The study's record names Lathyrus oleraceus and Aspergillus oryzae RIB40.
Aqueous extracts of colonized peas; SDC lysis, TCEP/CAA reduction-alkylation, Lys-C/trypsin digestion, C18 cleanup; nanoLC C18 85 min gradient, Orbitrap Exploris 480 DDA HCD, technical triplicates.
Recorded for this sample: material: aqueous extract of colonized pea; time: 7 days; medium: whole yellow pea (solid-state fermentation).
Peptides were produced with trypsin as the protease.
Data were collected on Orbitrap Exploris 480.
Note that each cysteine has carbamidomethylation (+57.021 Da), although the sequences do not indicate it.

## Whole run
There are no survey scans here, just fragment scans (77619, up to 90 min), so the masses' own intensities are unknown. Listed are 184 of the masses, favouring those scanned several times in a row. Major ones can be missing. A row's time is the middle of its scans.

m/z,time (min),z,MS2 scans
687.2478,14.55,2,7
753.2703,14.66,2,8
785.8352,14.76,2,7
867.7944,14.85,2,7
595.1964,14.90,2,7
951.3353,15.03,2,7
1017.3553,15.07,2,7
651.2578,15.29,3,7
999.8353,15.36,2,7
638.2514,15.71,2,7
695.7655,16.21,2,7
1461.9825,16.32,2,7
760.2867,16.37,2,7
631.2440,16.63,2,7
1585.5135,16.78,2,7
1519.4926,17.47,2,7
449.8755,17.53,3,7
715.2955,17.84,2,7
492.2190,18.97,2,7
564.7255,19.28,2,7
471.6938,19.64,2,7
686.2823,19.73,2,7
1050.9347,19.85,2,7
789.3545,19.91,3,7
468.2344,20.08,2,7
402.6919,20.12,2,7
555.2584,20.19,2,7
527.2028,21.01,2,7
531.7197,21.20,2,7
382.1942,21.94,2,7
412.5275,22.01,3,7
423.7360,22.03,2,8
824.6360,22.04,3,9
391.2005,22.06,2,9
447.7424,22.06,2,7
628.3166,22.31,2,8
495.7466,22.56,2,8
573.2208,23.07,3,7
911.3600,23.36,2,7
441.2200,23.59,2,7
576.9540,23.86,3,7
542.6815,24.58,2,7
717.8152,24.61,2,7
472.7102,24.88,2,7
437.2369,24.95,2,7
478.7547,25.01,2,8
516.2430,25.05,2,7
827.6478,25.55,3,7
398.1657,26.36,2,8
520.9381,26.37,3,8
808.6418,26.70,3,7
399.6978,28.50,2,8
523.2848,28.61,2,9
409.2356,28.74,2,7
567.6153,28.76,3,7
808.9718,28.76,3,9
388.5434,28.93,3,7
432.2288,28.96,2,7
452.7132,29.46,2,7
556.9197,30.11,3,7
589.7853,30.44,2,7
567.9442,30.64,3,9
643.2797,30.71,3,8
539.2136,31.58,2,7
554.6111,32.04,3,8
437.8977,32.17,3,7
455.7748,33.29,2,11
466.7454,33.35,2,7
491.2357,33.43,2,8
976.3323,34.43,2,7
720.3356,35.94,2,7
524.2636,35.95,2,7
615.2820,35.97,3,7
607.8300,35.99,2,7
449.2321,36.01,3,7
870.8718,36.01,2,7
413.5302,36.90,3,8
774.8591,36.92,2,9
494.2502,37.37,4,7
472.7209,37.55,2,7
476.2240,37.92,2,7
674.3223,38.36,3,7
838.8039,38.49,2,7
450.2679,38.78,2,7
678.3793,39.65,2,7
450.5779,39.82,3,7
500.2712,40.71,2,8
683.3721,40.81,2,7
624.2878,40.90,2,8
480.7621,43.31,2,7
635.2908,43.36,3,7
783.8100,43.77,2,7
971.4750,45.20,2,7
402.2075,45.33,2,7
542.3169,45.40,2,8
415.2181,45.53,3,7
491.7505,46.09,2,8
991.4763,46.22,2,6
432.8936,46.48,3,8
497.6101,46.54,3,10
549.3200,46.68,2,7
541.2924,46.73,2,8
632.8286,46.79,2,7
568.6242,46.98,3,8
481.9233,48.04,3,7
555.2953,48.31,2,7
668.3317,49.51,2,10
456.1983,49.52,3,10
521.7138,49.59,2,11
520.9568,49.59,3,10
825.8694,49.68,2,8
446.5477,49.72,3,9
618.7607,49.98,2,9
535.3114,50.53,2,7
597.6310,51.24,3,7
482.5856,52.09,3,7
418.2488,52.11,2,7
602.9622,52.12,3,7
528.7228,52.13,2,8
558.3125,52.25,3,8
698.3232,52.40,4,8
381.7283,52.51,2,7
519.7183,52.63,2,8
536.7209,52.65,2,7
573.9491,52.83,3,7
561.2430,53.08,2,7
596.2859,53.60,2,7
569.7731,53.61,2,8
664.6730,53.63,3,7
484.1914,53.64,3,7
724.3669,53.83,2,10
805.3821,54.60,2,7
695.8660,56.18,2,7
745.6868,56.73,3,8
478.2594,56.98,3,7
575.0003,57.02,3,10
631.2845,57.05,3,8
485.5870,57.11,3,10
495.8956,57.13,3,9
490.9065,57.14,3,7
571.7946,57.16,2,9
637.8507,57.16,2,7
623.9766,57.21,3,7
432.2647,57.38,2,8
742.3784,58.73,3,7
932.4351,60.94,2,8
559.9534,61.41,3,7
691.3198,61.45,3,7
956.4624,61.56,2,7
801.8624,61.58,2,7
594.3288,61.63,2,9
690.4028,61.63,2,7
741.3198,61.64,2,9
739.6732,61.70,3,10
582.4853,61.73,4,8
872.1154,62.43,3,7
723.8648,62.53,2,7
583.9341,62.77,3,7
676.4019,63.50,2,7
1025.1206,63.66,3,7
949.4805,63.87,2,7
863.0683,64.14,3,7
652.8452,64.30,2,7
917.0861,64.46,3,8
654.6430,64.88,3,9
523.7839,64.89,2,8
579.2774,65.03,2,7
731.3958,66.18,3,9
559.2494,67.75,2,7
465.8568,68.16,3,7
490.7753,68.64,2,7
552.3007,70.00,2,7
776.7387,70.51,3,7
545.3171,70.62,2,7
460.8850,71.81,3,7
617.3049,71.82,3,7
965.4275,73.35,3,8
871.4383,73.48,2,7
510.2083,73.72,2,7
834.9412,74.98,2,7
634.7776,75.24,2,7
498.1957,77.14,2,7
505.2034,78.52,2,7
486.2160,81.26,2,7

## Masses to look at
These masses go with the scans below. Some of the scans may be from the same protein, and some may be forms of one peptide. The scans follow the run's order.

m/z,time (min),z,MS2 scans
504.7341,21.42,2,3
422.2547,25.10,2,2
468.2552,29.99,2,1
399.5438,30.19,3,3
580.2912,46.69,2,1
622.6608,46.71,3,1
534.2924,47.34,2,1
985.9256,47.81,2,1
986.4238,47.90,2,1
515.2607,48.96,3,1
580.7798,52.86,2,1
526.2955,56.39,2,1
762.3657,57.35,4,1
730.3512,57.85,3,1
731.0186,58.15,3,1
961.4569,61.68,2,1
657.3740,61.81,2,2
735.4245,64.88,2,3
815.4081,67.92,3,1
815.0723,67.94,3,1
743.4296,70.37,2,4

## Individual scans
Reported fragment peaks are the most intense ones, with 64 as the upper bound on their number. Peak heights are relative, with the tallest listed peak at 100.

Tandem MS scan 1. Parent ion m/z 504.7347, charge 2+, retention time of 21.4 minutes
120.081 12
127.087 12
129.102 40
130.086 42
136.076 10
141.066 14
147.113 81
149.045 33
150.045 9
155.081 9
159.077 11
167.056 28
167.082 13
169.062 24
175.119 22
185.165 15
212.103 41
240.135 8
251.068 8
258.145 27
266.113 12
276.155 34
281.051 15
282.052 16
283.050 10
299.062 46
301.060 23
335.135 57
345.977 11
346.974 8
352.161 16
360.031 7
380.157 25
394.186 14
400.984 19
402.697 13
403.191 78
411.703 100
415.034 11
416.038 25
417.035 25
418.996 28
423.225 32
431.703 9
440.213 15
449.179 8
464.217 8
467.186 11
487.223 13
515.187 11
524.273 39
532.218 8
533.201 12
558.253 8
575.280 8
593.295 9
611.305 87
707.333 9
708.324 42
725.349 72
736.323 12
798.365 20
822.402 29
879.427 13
Fragment assignments: 147.113 y1, 276.155 y2, 423.225 y3, 524.273 y4, 611.305 y5, 725.349 y6, 822.402 y7, 411.703 y7++, 879.427 y8, 440.213 y8++, 129.102 y1-H2O, 130.086 y1-NH3, 258.145 y2-H2O, 593.295 y5-H2O, 707.333 y6-H2O, 708.324 y6-NH3, 402.697 y7-H2O++, 403.191 y7-NH3++, 431.703 y8-NH3++, 169.062 b2-H2O, 266.113 b3-H2O, 380.157 b4-H2O, 467.186 b5-H2O, 159.077 a2, 127.087 internal GP-CO, 155.081 internal GP, 212.103 internal PN, 120.081 F immonium
Plausible peptides:
#1 EGPNSTFEK, probability 99%
Protein: Formate dehydrogenase (AO090010000579, Q2TWF6)

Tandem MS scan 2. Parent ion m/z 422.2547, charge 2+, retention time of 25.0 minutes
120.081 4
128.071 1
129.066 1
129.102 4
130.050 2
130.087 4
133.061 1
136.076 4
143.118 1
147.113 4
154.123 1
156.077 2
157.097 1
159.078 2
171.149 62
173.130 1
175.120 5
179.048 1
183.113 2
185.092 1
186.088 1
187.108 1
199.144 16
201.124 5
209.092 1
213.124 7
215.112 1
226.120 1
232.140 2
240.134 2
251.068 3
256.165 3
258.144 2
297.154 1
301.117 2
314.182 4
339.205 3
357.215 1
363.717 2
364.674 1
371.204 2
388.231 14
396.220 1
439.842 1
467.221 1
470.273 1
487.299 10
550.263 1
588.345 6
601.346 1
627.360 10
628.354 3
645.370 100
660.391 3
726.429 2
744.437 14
Fragment assignments: 175.120 y1, 232.140 y2, 388.231 y4, 487.299 y5, 588.345 y6, 645.370 y7, 744.437 y8, 199.144 b2, 256.165 b3, 357.215 b4, 215.112 y2-NH3, 314.182 y3-NH3, 371.204 y4-NH3, 470.273 y5-NH3, 627.360 y7-H2O, 726.429 y8-H2O, 363.717 y8-H2O++, 339.205 b4-H2O, 171.149 a2, 129.102 internal VG-CO, 157.097 internal VG, 159.078 internal GT, 173.130 internal TV-CO, 183.113 internal TV-H2O, 201.124 internal TV, 240.134 internal VGT-H2O, 258.144 internal VGT
Plausible peptides:
#1 VVGTVGVGR, probability 99%
Protein: Formate dehydrogenase (AO090010000579, Q2TWF6)

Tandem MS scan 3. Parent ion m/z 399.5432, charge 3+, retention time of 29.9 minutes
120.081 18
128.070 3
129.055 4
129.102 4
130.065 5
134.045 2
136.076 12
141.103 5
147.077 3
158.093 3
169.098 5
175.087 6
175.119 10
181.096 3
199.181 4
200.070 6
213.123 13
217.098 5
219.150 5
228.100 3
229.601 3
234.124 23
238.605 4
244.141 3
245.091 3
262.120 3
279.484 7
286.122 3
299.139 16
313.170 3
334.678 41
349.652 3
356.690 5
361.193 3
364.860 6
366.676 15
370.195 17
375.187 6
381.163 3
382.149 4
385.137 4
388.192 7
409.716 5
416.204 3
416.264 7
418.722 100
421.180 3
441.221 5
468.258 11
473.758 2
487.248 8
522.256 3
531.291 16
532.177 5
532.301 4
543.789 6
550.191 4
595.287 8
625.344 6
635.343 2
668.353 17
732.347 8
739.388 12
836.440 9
Fragment assignments: 175.119 y1, 416.264 y3, 531.291 y4, 668.353 y5, 334.678 y5++, 739.388 y6, 370.195 y6++, 836.440 y7, 418.722 y7++, 279.484 y7+++, 468.258 y8++, 262.120 b2, 361.193 b3, 158.093 y1-NH3, 409.716 y7-H2O++, 245.091 b2-NH3, 441.221 b4-NH3, 234.124 a2, 141.103 internal PA-CO, 169.098 internal PA, 120.081 F immonium
Plausible peptides:
#1 NFVPAHDQIR, probability 99%
Protein: Formate dehydrogenase (AO090010000579, Q2TWF6)

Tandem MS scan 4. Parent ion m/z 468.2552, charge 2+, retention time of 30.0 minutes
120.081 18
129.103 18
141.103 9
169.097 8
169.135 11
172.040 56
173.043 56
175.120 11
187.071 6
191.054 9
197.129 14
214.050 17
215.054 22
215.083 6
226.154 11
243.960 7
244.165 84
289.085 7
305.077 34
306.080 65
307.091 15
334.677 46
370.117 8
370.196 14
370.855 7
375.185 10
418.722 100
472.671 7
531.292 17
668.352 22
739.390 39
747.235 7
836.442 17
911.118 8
Relative to scan 3, the neutral mass is about 261.11 Da lighter. Shared peaks include that scan's y1, y4, y5, y5++, y6, y6++, y7 and y7++.
Fragment assignments: 175.120 y1, 531.292 y4, 668.352 y5, 334.677 y5++, 739.390 y6, 370.196 y6++, 836.442 y7, 418.722 y7++, 197.129 b2, 169.135 a2
Plausible peptides:
#1 VPAHDQIR, probability 99%
Protein: Formate dehydrogenase (AO090010000579, Q2TWF6)

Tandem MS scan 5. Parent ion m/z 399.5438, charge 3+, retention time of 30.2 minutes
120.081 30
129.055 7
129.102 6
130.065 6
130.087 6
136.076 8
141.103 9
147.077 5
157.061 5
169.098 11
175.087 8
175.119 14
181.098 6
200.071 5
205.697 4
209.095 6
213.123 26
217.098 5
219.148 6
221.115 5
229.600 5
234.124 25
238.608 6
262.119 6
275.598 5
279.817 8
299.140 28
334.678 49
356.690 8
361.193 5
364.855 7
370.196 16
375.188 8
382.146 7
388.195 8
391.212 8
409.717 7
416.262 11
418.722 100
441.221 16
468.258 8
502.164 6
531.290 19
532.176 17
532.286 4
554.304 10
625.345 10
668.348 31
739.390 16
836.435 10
Same precursor as scan 3 and at about the same time. The peaks in common include that scan's y4, y5, y5++, y6, y6++, y7, y7++ and y8++.
Fragment assignments: 175.119 y1, 416.262 y3, 531.290 y4, 668.348 y5, 334.678 y5++, 739.390 y6, 370.196 y6++, 836.435 y7, 418.722 y7++, 468.258 y8++, 262.119 b2, 409.717 y7-H2O++, 234.124 a2, 141.103 internal PA-CO, 169.098 internal PA, 120.081 F immonium
Plausible peptides:
#1 NFVPAHDQIR, probability 99%
Protein: Formate dehydrogenase (AO090010000579, Q2TWF6)

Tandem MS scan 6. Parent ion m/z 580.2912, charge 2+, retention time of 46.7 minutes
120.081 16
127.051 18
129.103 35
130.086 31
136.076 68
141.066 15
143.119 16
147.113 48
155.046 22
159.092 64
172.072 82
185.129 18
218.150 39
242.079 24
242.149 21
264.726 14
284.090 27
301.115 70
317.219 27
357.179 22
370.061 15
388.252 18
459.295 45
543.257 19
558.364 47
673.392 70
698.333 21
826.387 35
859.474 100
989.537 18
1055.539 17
Fragment assignments: 147.113 y1, 218.150 y2, 317.219 y3, 388.252 y4, 459.295 y5, 558.364 y6, 673.392 y7, 859.474 y8, 172.072 b2, 301.115 b3, 129.103 y1-H2O, 130.086 y1-NH3, 155.046 b2-NH3, 284.090 b3-NH3, 242.149 internal VAA, 357.179 internal DVAA, 159.092 W immonium
Plausible peptides:
#1 NGEWDVAAVAK, probability 99%
Protein: Formate dehydrogenase (AO090010000579, Q2TWF6)

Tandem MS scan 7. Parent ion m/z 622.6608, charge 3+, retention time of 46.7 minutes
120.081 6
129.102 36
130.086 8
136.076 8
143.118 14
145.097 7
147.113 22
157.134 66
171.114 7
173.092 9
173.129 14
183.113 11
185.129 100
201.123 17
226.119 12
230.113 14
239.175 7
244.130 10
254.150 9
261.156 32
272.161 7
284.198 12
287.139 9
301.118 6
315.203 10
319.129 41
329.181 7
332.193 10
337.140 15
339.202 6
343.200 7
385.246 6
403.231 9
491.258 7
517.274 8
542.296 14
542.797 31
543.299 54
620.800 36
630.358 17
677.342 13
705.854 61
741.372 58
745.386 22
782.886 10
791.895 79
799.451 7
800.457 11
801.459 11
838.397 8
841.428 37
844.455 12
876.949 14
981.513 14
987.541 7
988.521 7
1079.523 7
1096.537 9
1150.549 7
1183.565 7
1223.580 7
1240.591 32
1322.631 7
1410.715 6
Fragment assignments: 147.113 y1, 261.156 y2, 332.193 y3, 403.231 y4, 517.274 y5, 630.358 y6, 745.386 y7, 844.455 y8, 981.513 y9, 491.258 y9++, 1096.537 y10, 1183.565 y11, 1240.591 y12, 620.800 y12++, 677.342 y13++, 705.854 y14++, 741.372 y15++, 791.895 y16++, 841.428 y17++, 876.949 y18++, 185.129 b2, 284.198 b3, 385.246 b4, 129.102 y1-H2O, 130.086 y1-NH3, 244.130 y2-NH3, 1079.523 y10-NH3, 782.886 y16-H2O++, 157.134 a2, 143.118 internal AV-CO, 145.097 internal TA-CO, 171.114 internal AV, 173.092 internal TA, 173.129 internal VT-CO, 183.113 internal VT-H2O, 201.123 internal VT, 230.113 internal TAG, 254.150 internal AVT-H2O, 272.161 internal AVT, 329.181 internal VTAG, 343.200 internal AVTA
Plausible peptides:
#1 LAVTAGIGSDHVDLNAANK, probability 99%
Protein: Formate dehydrogenase (AO090010000579, Q2TWF6)

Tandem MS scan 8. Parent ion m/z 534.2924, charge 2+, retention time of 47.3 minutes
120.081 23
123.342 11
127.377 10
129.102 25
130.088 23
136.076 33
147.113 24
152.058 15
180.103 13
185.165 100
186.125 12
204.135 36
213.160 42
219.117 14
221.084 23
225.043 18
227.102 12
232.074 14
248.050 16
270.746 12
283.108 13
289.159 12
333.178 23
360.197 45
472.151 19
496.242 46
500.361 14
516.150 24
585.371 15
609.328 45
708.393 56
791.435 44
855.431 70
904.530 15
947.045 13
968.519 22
Fragment assignments: 147.113 y1, 204.135 y2, 333.178 y3, 496.242 y4, 609.328 y5, 708.393 y6, 855.431 y7, 968.519 y8, 213.160 b2, 360.197 b3, 129.102 y1-H2O, 130.088 y1-NH3, 186.125 y2-H2O, 791.435 y7-CH4SO, 185.165 a2, 136.076 Y immonium
Plausible peptides:
#1 VLM(ox)VLYEGK, probability 99%
Protein: Formate dehydrogenase (AO090010000579, Q2TWF6)

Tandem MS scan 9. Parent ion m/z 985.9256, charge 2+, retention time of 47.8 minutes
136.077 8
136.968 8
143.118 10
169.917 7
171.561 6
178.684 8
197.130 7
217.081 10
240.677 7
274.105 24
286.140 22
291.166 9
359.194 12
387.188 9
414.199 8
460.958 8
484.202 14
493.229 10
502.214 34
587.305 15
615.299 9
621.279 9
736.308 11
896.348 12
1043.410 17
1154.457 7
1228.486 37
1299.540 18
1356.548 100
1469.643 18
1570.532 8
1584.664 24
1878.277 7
Fragment assignments: 291.166 y3, 493.229 y5, 621.279 y6, 736.308 y7, 896.348 y8, 1043.410 y9, 1228.486 y11, 1299.540 y12, 1356.548 y13, 1469.643 y14, 1584.664 y15, 217.081 b2, 274.105 b3, 387.188 b4, 502.214 b5, 615.299 b6, 1154.457 y10-NH3, 484.202 b5-H2O, 359.194 a4, 587.305 a6, 286.140 internal GID
Plausible peptides:
#1 SEGIDIGAGQFCDQSDSGK, probability 99%
Protein: DNA, SC023 (AO090023000609, Q2UH30)

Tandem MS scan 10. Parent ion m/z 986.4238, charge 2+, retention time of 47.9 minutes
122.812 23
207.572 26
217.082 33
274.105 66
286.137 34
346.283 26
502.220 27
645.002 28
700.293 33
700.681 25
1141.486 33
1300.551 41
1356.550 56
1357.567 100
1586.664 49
Fragment assignments: 1356.550 y13, 217.082 b2, 274.105 b3, 502.220 b5
Plausible peptides:
#1 SEGIDIGAGQFCDQSDSGK at M+1, probability 60%
Protein: DNA, SC023 (AO090023000609, Q2UH30), if the peptide is right

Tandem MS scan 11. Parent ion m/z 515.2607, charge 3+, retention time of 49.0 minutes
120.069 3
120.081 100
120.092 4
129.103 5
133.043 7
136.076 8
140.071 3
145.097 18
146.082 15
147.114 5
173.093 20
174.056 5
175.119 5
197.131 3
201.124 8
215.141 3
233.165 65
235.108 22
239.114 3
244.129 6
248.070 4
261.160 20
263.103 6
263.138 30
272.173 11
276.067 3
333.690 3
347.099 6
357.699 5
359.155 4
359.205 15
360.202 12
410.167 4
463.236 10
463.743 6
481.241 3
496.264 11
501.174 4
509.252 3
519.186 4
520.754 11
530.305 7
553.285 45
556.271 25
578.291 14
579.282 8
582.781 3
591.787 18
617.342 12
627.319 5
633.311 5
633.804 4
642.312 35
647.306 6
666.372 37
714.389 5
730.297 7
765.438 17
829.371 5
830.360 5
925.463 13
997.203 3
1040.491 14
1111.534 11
Fragment assignments: 175.119 y1, 272.173 y2, 359.205 y3, 496.264 y4, 553.285 y5, 666.372 y6, 333.690 y6++, 765.438 y7, 925.463 y8, 463.236 y8++, 1040.491 y9, 520.754 y9++, 1111.534 y10, 556.271 y10++, 591.787 y11++, 642.312 y12++, 261.160 b2, 582.781 y11-H2O++, 633.311 y12-H2O++, 633.804 y12-NH3++, 233.165 a2, 509.252 parent-H2O+++, 145.097 internal TA-CO, 173.093 internal TA, 215.141 internal LT, 244.129 internal TAA, 248.070 internal DC-CO, 276.067 internal DC, 359.155 internal TAAD, 120.081 F immonium, 133.043 C(cam) immonium
Plausible peptides:
#1 FLTAADCVLGHSPR, probability 99%
Protein: DNA, SC023 (AO090023000609, Q2UH30)
Likely interfering peptide: NWHYEVPSGLGAGR/3 at m/z 514.92, with 360.202 y4, 530.305 y6, 617.342 y7, 714.389 y8, 730.297 b5

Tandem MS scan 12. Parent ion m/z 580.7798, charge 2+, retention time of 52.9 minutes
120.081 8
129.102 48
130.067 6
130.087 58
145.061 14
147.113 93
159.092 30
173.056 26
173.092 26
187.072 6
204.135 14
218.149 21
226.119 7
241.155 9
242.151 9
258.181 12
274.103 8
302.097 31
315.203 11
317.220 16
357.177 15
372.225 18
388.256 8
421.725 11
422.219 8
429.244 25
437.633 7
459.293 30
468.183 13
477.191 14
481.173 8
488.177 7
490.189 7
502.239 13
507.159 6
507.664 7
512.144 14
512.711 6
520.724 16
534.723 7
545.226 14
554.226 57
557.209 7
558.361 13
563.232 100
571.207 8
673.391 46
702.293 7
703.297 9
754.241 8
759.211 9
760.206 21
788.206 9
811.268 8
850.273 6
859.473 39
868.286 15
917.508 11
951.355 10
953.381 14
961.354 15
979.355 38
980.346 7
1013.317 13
Compared with scan 6, the neutral mass is about 0.98 Da heavier. The peaks in common include scan 6's y1, y2, y3, y4, y5, y6, y7 and y8. Shifted by that mass: scan 6's b2 to 173.056, b3 to 302.097.
Fragment assignments: 147.113 y1, 218.149 y2, 317.220 y3, 388.256 y4, 459.293 y5, 558.361 y6, 673.391 y7, 859.473 y8, 173.056 b2, 302.097 b3, 488.177 b4, 129.102 y1-H2O, 130.087 y1-NH3, 421.725 y8-NH3++, 145.061 a2, 274.103 a3, 242.151 internal VAA, 357.177 internal DVAA, 159.092 W immonium
Plausible peptides:
#1 N(deam)GEWDVAAVAK, probability 98%
Protein: Formate dehydrogenase (AO090010000579, Q2TWF6)

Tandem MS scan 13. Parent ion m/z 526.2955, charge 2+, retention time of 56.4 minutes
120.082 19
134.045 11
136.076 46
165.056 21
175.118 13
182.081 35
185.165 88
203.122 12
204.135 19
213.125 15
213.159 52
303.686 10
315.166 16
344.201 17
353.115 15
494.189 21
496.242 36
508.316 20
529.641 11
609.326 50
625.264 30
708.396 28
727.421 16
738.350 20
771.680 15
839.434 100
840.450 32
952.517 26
Compared with scan 8, the neutral mass is about 15.99 Da lighter. Shared peaks include scan 8's b2, y2, y4, y5 and y6. Moved by the same mass: that scan's b3 to 344.201, y7 to 839.434, y8 to 952.517.
Fragment assignments: 204.135 y2, 496.242 y4, 609.326 y5, 708.396 y6, 839.434 y7, 952.517 y8, 213.159 b2, 344.201 b3, 315.166 y3-H2O, 185.165 a2, 136.076 Y immonium
Plausible peptides:
#1 VLMVLYEGK, probability 99%
Protein: Formate dehydrogenase (AO090010000579, Q2TWF6)

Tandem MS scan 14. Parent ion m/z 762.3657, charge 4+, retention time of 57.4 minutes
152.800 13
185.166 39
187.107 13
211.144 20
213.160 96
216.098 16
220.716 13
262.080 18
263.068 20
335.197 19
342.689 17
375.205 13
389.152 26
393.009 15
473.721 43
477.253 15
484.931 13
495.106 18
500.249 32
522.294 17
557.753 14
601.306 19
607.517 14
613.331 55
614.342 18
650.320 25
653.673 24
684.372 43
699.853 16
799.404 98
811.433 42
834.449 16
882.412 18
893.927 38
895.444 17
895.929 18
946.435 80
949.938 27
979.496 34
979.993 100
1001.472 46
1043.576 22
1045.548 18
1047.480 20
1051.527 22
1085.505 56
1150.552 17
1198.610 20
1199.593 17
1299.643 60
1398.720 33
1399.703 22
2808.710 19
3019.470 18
Fragment assignments: 335.197 y3, 601.306 y5, 811.433 y7, 1085.505 y9, 1198.610 y10, 1299.643 y11, 650.320 y11++, 1398.720 y12, 699.853 y12++, 893.927 y15++, 1001.472 y17++, 500.249 b4, 613.331 b5, 684.372 b6, 342.689 b6++, 799.404 b7, 946.435 b8, 473.721 b8++, 557.753 b10-H2O++, 185.166 internal IV-CO, 187.107 internal VS, 211.144 internal PL, 213.160 internal IV, 216.098 internal SQ, 389.152 internal CDI
Plausible peptides:
#1 RVEDLADM(ox)VSQCDIVTINCPLHESTK, probability 99%
Protein: Formate dehydrogenase (AO090010000579, Q2TWF6)

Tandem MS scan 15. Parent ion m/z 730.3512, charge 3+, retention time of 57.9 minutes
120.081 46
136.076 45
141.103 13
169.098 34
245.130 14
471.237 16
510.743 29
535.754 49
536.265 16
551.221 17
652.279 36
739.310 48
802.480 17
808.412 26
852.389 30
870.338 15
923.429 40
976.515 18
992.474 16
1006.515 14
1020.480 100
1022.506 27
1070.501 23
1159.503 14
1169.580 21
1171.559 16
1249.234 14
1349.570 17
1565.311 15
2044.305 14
Fragment assignments: 551.221 y4, 652.279 y5, 739.310 y6, 852.389 y7, 923.429 y8, 1020.480 y9, 510.743 y9++, 245.130 b2, 471.237 b8++, 1070.501 b9, 535.754 b9++, 1169.580 b10, 141.103 internal PA-CO, 169.098 internal PA, 120.081 F immonium
Plausible peptides:
#1 FPAELHM(ox)VEVPALSTSECR, probability 99%
Protein: DNA, SC023 (AO090023000609, Q2UH30)

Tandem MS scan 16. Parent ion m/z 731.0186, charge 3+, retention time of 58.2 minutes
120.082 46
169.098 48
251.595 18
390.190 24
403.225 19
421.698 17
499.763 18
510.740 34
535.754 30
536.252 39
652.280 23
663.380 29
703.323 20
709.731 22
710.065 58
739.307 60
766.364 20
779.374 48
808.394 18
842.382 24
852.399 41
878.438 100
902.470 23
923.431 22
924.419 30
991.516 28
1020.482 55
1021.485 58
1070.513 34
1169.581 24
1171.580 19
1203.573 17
Fragment assignments: 652.280 y5, 739.307 y6, 852.399 y7, 923.431 y8, 1020.482 y9, 510.740 y9++, 1021.485 y18++, 842.382 b7, 421.698 b7++, 1070.513 b9, 535.754 b9++, 1169.581 b10, 169.098 internal PA, 120.082 F immonium, 536.252 b9++ isotope
Plausible peptides:
#1 FPAELHM(ox)VEVPALSTSECR at M+2, probability 85%
Protein: DNA, SC023 (AO090023000609, Q2UH30)

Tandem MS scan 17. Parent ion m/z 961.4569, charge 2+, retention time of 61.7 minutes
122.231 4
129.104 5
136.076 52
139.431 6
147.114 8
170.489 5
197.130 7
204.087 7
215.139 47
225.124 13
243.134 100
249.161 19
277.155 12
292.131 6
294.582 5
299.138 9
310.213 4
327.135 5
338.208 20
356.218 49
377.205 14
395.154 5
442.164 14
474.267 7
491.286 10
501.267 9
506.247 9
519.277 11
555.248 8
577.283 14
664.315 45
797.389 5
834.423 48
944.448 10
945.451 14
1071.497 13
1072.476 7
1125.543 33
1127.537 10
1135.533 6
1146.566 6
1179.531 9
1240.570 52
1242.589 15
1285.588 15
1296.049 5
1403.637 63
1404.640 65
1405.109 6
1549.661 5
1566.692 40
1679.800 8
Fragment assignments: 147.114 y1, 377.205 y3, 506.247 y4, 577.283 y5, 664.315 y6, 834.423 y8, 1125.543 y10, 1240.570 y11, 1403.637 y12, 1566.692 y13, 1679.800 y14, 243.134 b2, 356.218 b3, 519.277 b4, 129.104 y1-H2O, 945.451 y9-NH3, 1549.661 y13-NH3, 225.124 b2-H2O, 338.208 b3-H2O, 501.267 b4-H2O, 215.139 a2, 491.286 a4, 249.161 internal LY-CO, 277.155 internal LY, 292.131 internal YQ, 299.138 internal YY-CO, 327.135 internal YY, 442.164 internal YYD, 555.248 internal LYYD, 136.076 Y immonium, 1404.640 y12 isotope
Plausible peptides:
#1 ELLYYDYQGLSAETEK, probability 99%
Protein: Formate dehydrogenase (AO090010000579, Q2TWF6)

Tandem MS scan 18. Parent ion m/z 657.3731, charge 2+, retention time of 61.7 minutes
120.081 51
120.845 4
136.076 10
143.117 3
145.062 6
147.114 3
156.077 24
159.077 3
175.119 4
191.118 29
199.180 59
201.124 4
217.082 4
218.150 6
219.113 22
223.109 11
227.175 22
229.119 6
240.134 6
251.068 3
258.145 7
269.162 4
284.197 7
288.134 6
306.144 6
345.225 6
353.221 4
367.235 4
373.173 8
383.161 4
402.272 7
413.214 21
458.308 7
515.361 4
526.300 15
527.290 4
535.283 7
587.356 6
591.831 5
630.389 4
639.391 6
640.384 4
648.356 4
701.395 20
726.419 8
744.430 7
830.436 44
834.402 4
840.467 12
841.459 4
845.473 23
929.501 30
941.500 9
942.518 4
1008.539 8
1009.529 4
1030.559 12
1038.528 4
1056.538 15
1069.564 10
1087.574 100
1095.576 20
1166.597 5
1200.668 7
Fragment assignments: 175.119 y1, 345.225 y3, 458.308 y4, 587.356 y5, 701.395 y6, 830.436 y7, 929.501 y8, 1030.559 y9, 1087.574 y10, 1200.668 y11, 227.175 b2, 284.197 b3, 1069.564 y10-H2O, 535.283 y10-H2O++, 591.831 y11-H2O++, 367.235 b4-H2O, 1008.539 b10-H2O, 1009.529 b10-NH3, 199.180 a2, 159.077 internal GT, 201.124 internal TV, 229.119 internal VE, 240.134 internal GTV-H2O, 258.145 internal GTV
Plausible peptides:
#1 LLGTVENELGIR, probability 99%
Protein: Formate dehydrogenase (AO090010000579, Q2TWF6)
Likely interfering peptide: FASYTNDIALAK/2 at m/z 657.34, with 147.114 y1, 218.150 y2, 219.113 b2, 306.144 b3, 402.272 y4, 744.430 y7, 845.473 y8, 1095.576 y10

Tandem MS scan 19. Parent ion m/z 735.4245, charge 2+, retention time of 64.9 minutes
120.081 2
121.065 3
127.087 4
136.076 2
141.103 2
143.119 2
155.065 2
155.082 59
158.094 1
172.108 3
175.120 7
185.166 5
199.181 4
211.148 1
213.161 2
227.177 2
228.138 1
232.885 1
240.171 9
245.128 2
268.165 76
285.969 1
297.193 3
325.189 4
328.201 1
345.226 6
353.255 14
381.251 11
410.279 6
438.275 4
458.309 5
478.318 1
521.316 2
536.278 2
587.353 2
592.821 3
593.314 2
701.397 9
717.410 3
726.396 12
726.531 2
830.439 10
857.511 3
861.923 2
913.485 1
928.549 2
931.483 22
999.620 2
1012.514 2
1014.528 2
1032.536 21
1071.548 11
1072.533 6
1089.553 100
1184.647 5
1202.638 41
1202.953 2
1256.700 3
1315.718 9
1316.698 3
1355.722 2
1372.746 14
Compared with scan 18, the neutral mass is about 156.10 Da heavier. Shared peaks include scan 18's y1, y3, y4, y5, y6 and y7.
Fragment assignments: 175.120 y1, 345.226 y3, 458.309 y4, 587.353 y5, 701.397 y6, 830.439 y7, 158.094 y1-NH3, 328.201 y3-NH3
Plausible peptides:
#1 RLLGTVENELGIR, probability 85%
Protein: Formate dehydrogenase (AO090010000579, Q2TWF6)

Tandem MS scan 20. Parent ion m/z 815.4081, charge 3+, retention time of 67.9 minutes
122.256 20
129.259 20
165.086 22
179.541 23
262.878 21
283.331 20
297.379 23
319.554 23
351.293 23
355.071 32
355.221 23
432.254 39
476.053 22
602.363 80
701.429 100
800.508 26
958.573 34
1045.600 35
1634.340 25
Fragment assignments: 432.254 y4, 602.363 y6, 701.429 y7, 800.508 y8, 958.573 y10, 1045.600 y11
Plausible peptides:
#1 GFCIGDHGGPVVDSSGTVVGIISGR at M+1, probability 90%
Protein: DNA, SC023 (AO090023000609, Q2UH30)

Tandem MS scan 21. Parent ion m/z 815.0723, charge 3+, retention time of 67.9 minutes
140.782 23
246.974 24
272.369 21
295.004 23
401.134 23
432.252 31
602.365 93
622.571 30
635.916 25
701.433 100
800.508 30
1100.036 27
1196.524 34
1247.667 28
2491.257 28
Fragment assignments: 602.365 y6, 701.433 y7, 800.508 y8, 1247.667 y13
Plausible peptides:
#1 GFCIGDHGGPVVDSSGTVVGIISGR, probability 60%
Protein: DNA, SC023 (AO090023000609, Q2UH30), if the peptide is right

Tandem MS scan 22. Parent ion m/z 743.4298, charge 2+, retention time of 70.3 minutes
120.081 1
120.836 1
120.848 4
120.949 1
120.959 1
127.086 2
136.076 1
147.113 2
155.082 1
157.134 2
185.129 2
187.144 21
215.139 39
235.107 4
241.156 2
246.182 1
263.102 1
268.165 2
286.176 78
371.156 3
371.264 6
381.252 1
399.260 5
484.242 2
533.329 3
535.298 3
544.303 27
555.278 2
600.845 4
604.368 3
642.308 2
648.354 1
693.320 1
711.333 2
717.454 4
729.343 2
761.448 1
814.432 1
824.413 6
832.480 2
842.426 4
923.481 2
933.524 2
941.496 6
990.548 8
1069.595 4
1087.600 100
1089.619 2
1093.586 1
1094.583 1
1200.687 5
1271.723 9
Fragment assignments: 147.113 y1, 1087.600 y10, 544.303 y10++, 1200.687 y11, 600.845 y11++, 1271.723 y12, 215.139 b2, 286.176 b3, 399.260 b4, 1069.595 y10-H2O, 535.298 y10-H2O++, 268.165 b3-H2O, 381.252 b4-H2O, 187.144 a2, 371.264 a4, 157.134 internal AL-CO, 185.129 internal AL
Plausible peptides:
#1 LTALEKAELALADK, probability 90%
Protein: DNA, SC010 (AO090010000173, Q2TXE8)

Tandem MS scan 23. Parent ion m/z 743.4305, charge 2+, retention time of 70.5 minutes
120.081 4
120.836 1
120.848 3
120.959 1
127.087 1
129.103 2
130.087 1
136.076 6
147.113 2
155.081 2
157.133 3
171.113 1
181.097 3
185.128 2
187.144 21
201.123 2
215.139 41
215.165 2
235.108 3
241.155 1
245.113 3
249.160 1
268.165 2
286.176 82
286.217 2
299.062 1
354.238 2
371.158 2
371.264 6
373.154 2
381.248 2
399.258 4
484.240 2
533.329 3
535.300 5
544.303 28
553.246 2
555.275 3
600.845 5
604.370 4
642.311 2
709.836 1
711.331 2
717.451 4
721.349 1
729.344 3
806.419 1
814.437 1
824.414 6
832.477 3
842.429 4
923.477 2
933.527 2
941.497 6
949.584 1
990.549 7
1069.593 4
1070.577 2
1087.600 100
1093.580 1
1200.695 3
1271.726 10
The same precursor as scan 22 and at about the same time. Recurring here: scan 22's b3, b4, y1, y10, y10++, y11, y11++ and y12.
Fragment assignments: 147.113 y1, 1087.600 y10, 544.303 y10++, 1200.695 y11, 600.845 y11++, 1271.726 y12, 215.139 b2, 286.176 b3, 399.258 b4, 129.103 y1-H2O, 130.087 y1-NH3, 245.113 y2-NH3, 1069.593 y10-H2O, 1070.577 y10-NH3, 535.300 y10-H2O++, 268.165 b3-H2O, 381.248 b4-H2O, 187.144 a2, 371.264 a4, 157.133 internal AL-CO, 185.128 internal AL
Plausible peptides:
#1 LTALEKAELALADK, probability 90%
Protein: DNA, SC010 (AO090010000173, Q2TXE8)

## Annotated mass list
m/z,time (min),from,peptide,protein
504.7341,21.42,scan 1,EGPNSTFEK,Formate dehydrogenase (Q2TWF6)
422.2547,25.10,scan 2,VVGTVGVGR,Formate dehydrogenase (Q2TWF6)
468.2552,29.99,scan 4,VPAHDQIR,Formate dehydrogenase (Q2TWF6)
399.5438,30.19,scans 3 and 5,NFVPAHDQIR,Formate dehydrogenase (Q2TWF6)
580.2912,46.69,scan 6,NGEWDVAAVAK,Formate dehydrogenase (Q2TWF6)
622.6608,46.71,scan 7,LAVTAGIGSDHVDLNAANK,Formate dehydrogenase (Q2TWF6)
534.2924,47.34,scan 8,VLM(ox)VLYEGK,Formate dehydrogenase (Q2TWF6)
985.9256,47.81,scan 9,SEGIDIGAGQFCDQSDSGK,"DNA, SC023 (Q2UH30)"
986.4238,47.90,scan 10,SEGIDIGAGQFCDQSDSGK at M+1 (uncertain),"DNA, SC023 (Q2UH30), if the peptide is right"
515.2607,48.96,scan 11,FLTAADCVLGHSPR,"DNA, SC023 (Q2UH30)"
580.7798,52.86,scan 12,N(deam)GEWDVAAVAK,Formate dehydrogenase (Q2TWF6)
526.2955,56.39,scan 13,VLMVLYEGK,Formate dehydrogenase (Q2TWF6)
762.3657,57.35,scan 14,RVEDLADM(ox)VSQCDIVTINCPLHESTK,Formate dehydrogenase (Q2TWF6)
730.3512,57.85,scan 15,FPAELHM(ox)VEVPALSTSECR,"DNA, SC023 (Q2UH30)"
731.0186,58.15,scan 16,FPAELHM(ox)VEVPALSTSECR at M+2,"DNA, SC023 (Q2UH30)"
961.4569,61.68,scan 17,ELLYYDYQGLSAETEK,Formate dehydrogenase (Q2TWF6)
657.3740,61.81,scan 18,LLGTVENELGIR,Formate dehydrogenase (Q2TWF6)
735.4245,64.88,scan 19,RLLGTVENELGIR,Formate dehydrogenase (Q2TWF6)
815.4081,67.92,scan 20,GFCIGDHGGPVVDSSGTVVGIISGR at M+1,"DNA, SC023 (Q2UH30)"
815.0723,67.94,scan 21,GFCIGDHGGPVVDSSGTVVGIISGR (uncertain),"DNA, SC023 (Q2UH30), if the peptide is right"
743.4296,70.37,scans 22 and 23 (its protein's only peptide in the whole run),LTALEKAELALADK,"DNA, SC010 (Q2TXE8) (rests on one peptide)"

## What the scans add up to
- Scans 1, 2, 3, 4, 5, 6, 7, 8, 12, 13, 14, 17, 18 and 19: 11 peptides of Formate dehydrogenase (AO090010000579, Q2TWF6). These scans cover residues 34-42, 50-62, 79-87, 118-136, 168-188, 197-205, 221-236 and 242-267 of its 393 residues.
- Scans 9, 11, 15, 16 and 20: 4 peptides of DNA, SC023 (AO090023000609, Q2UH30). These scans cover residues 63-76 and 160-222 of its 229 residues. Scans 10 and 21 may belong here too.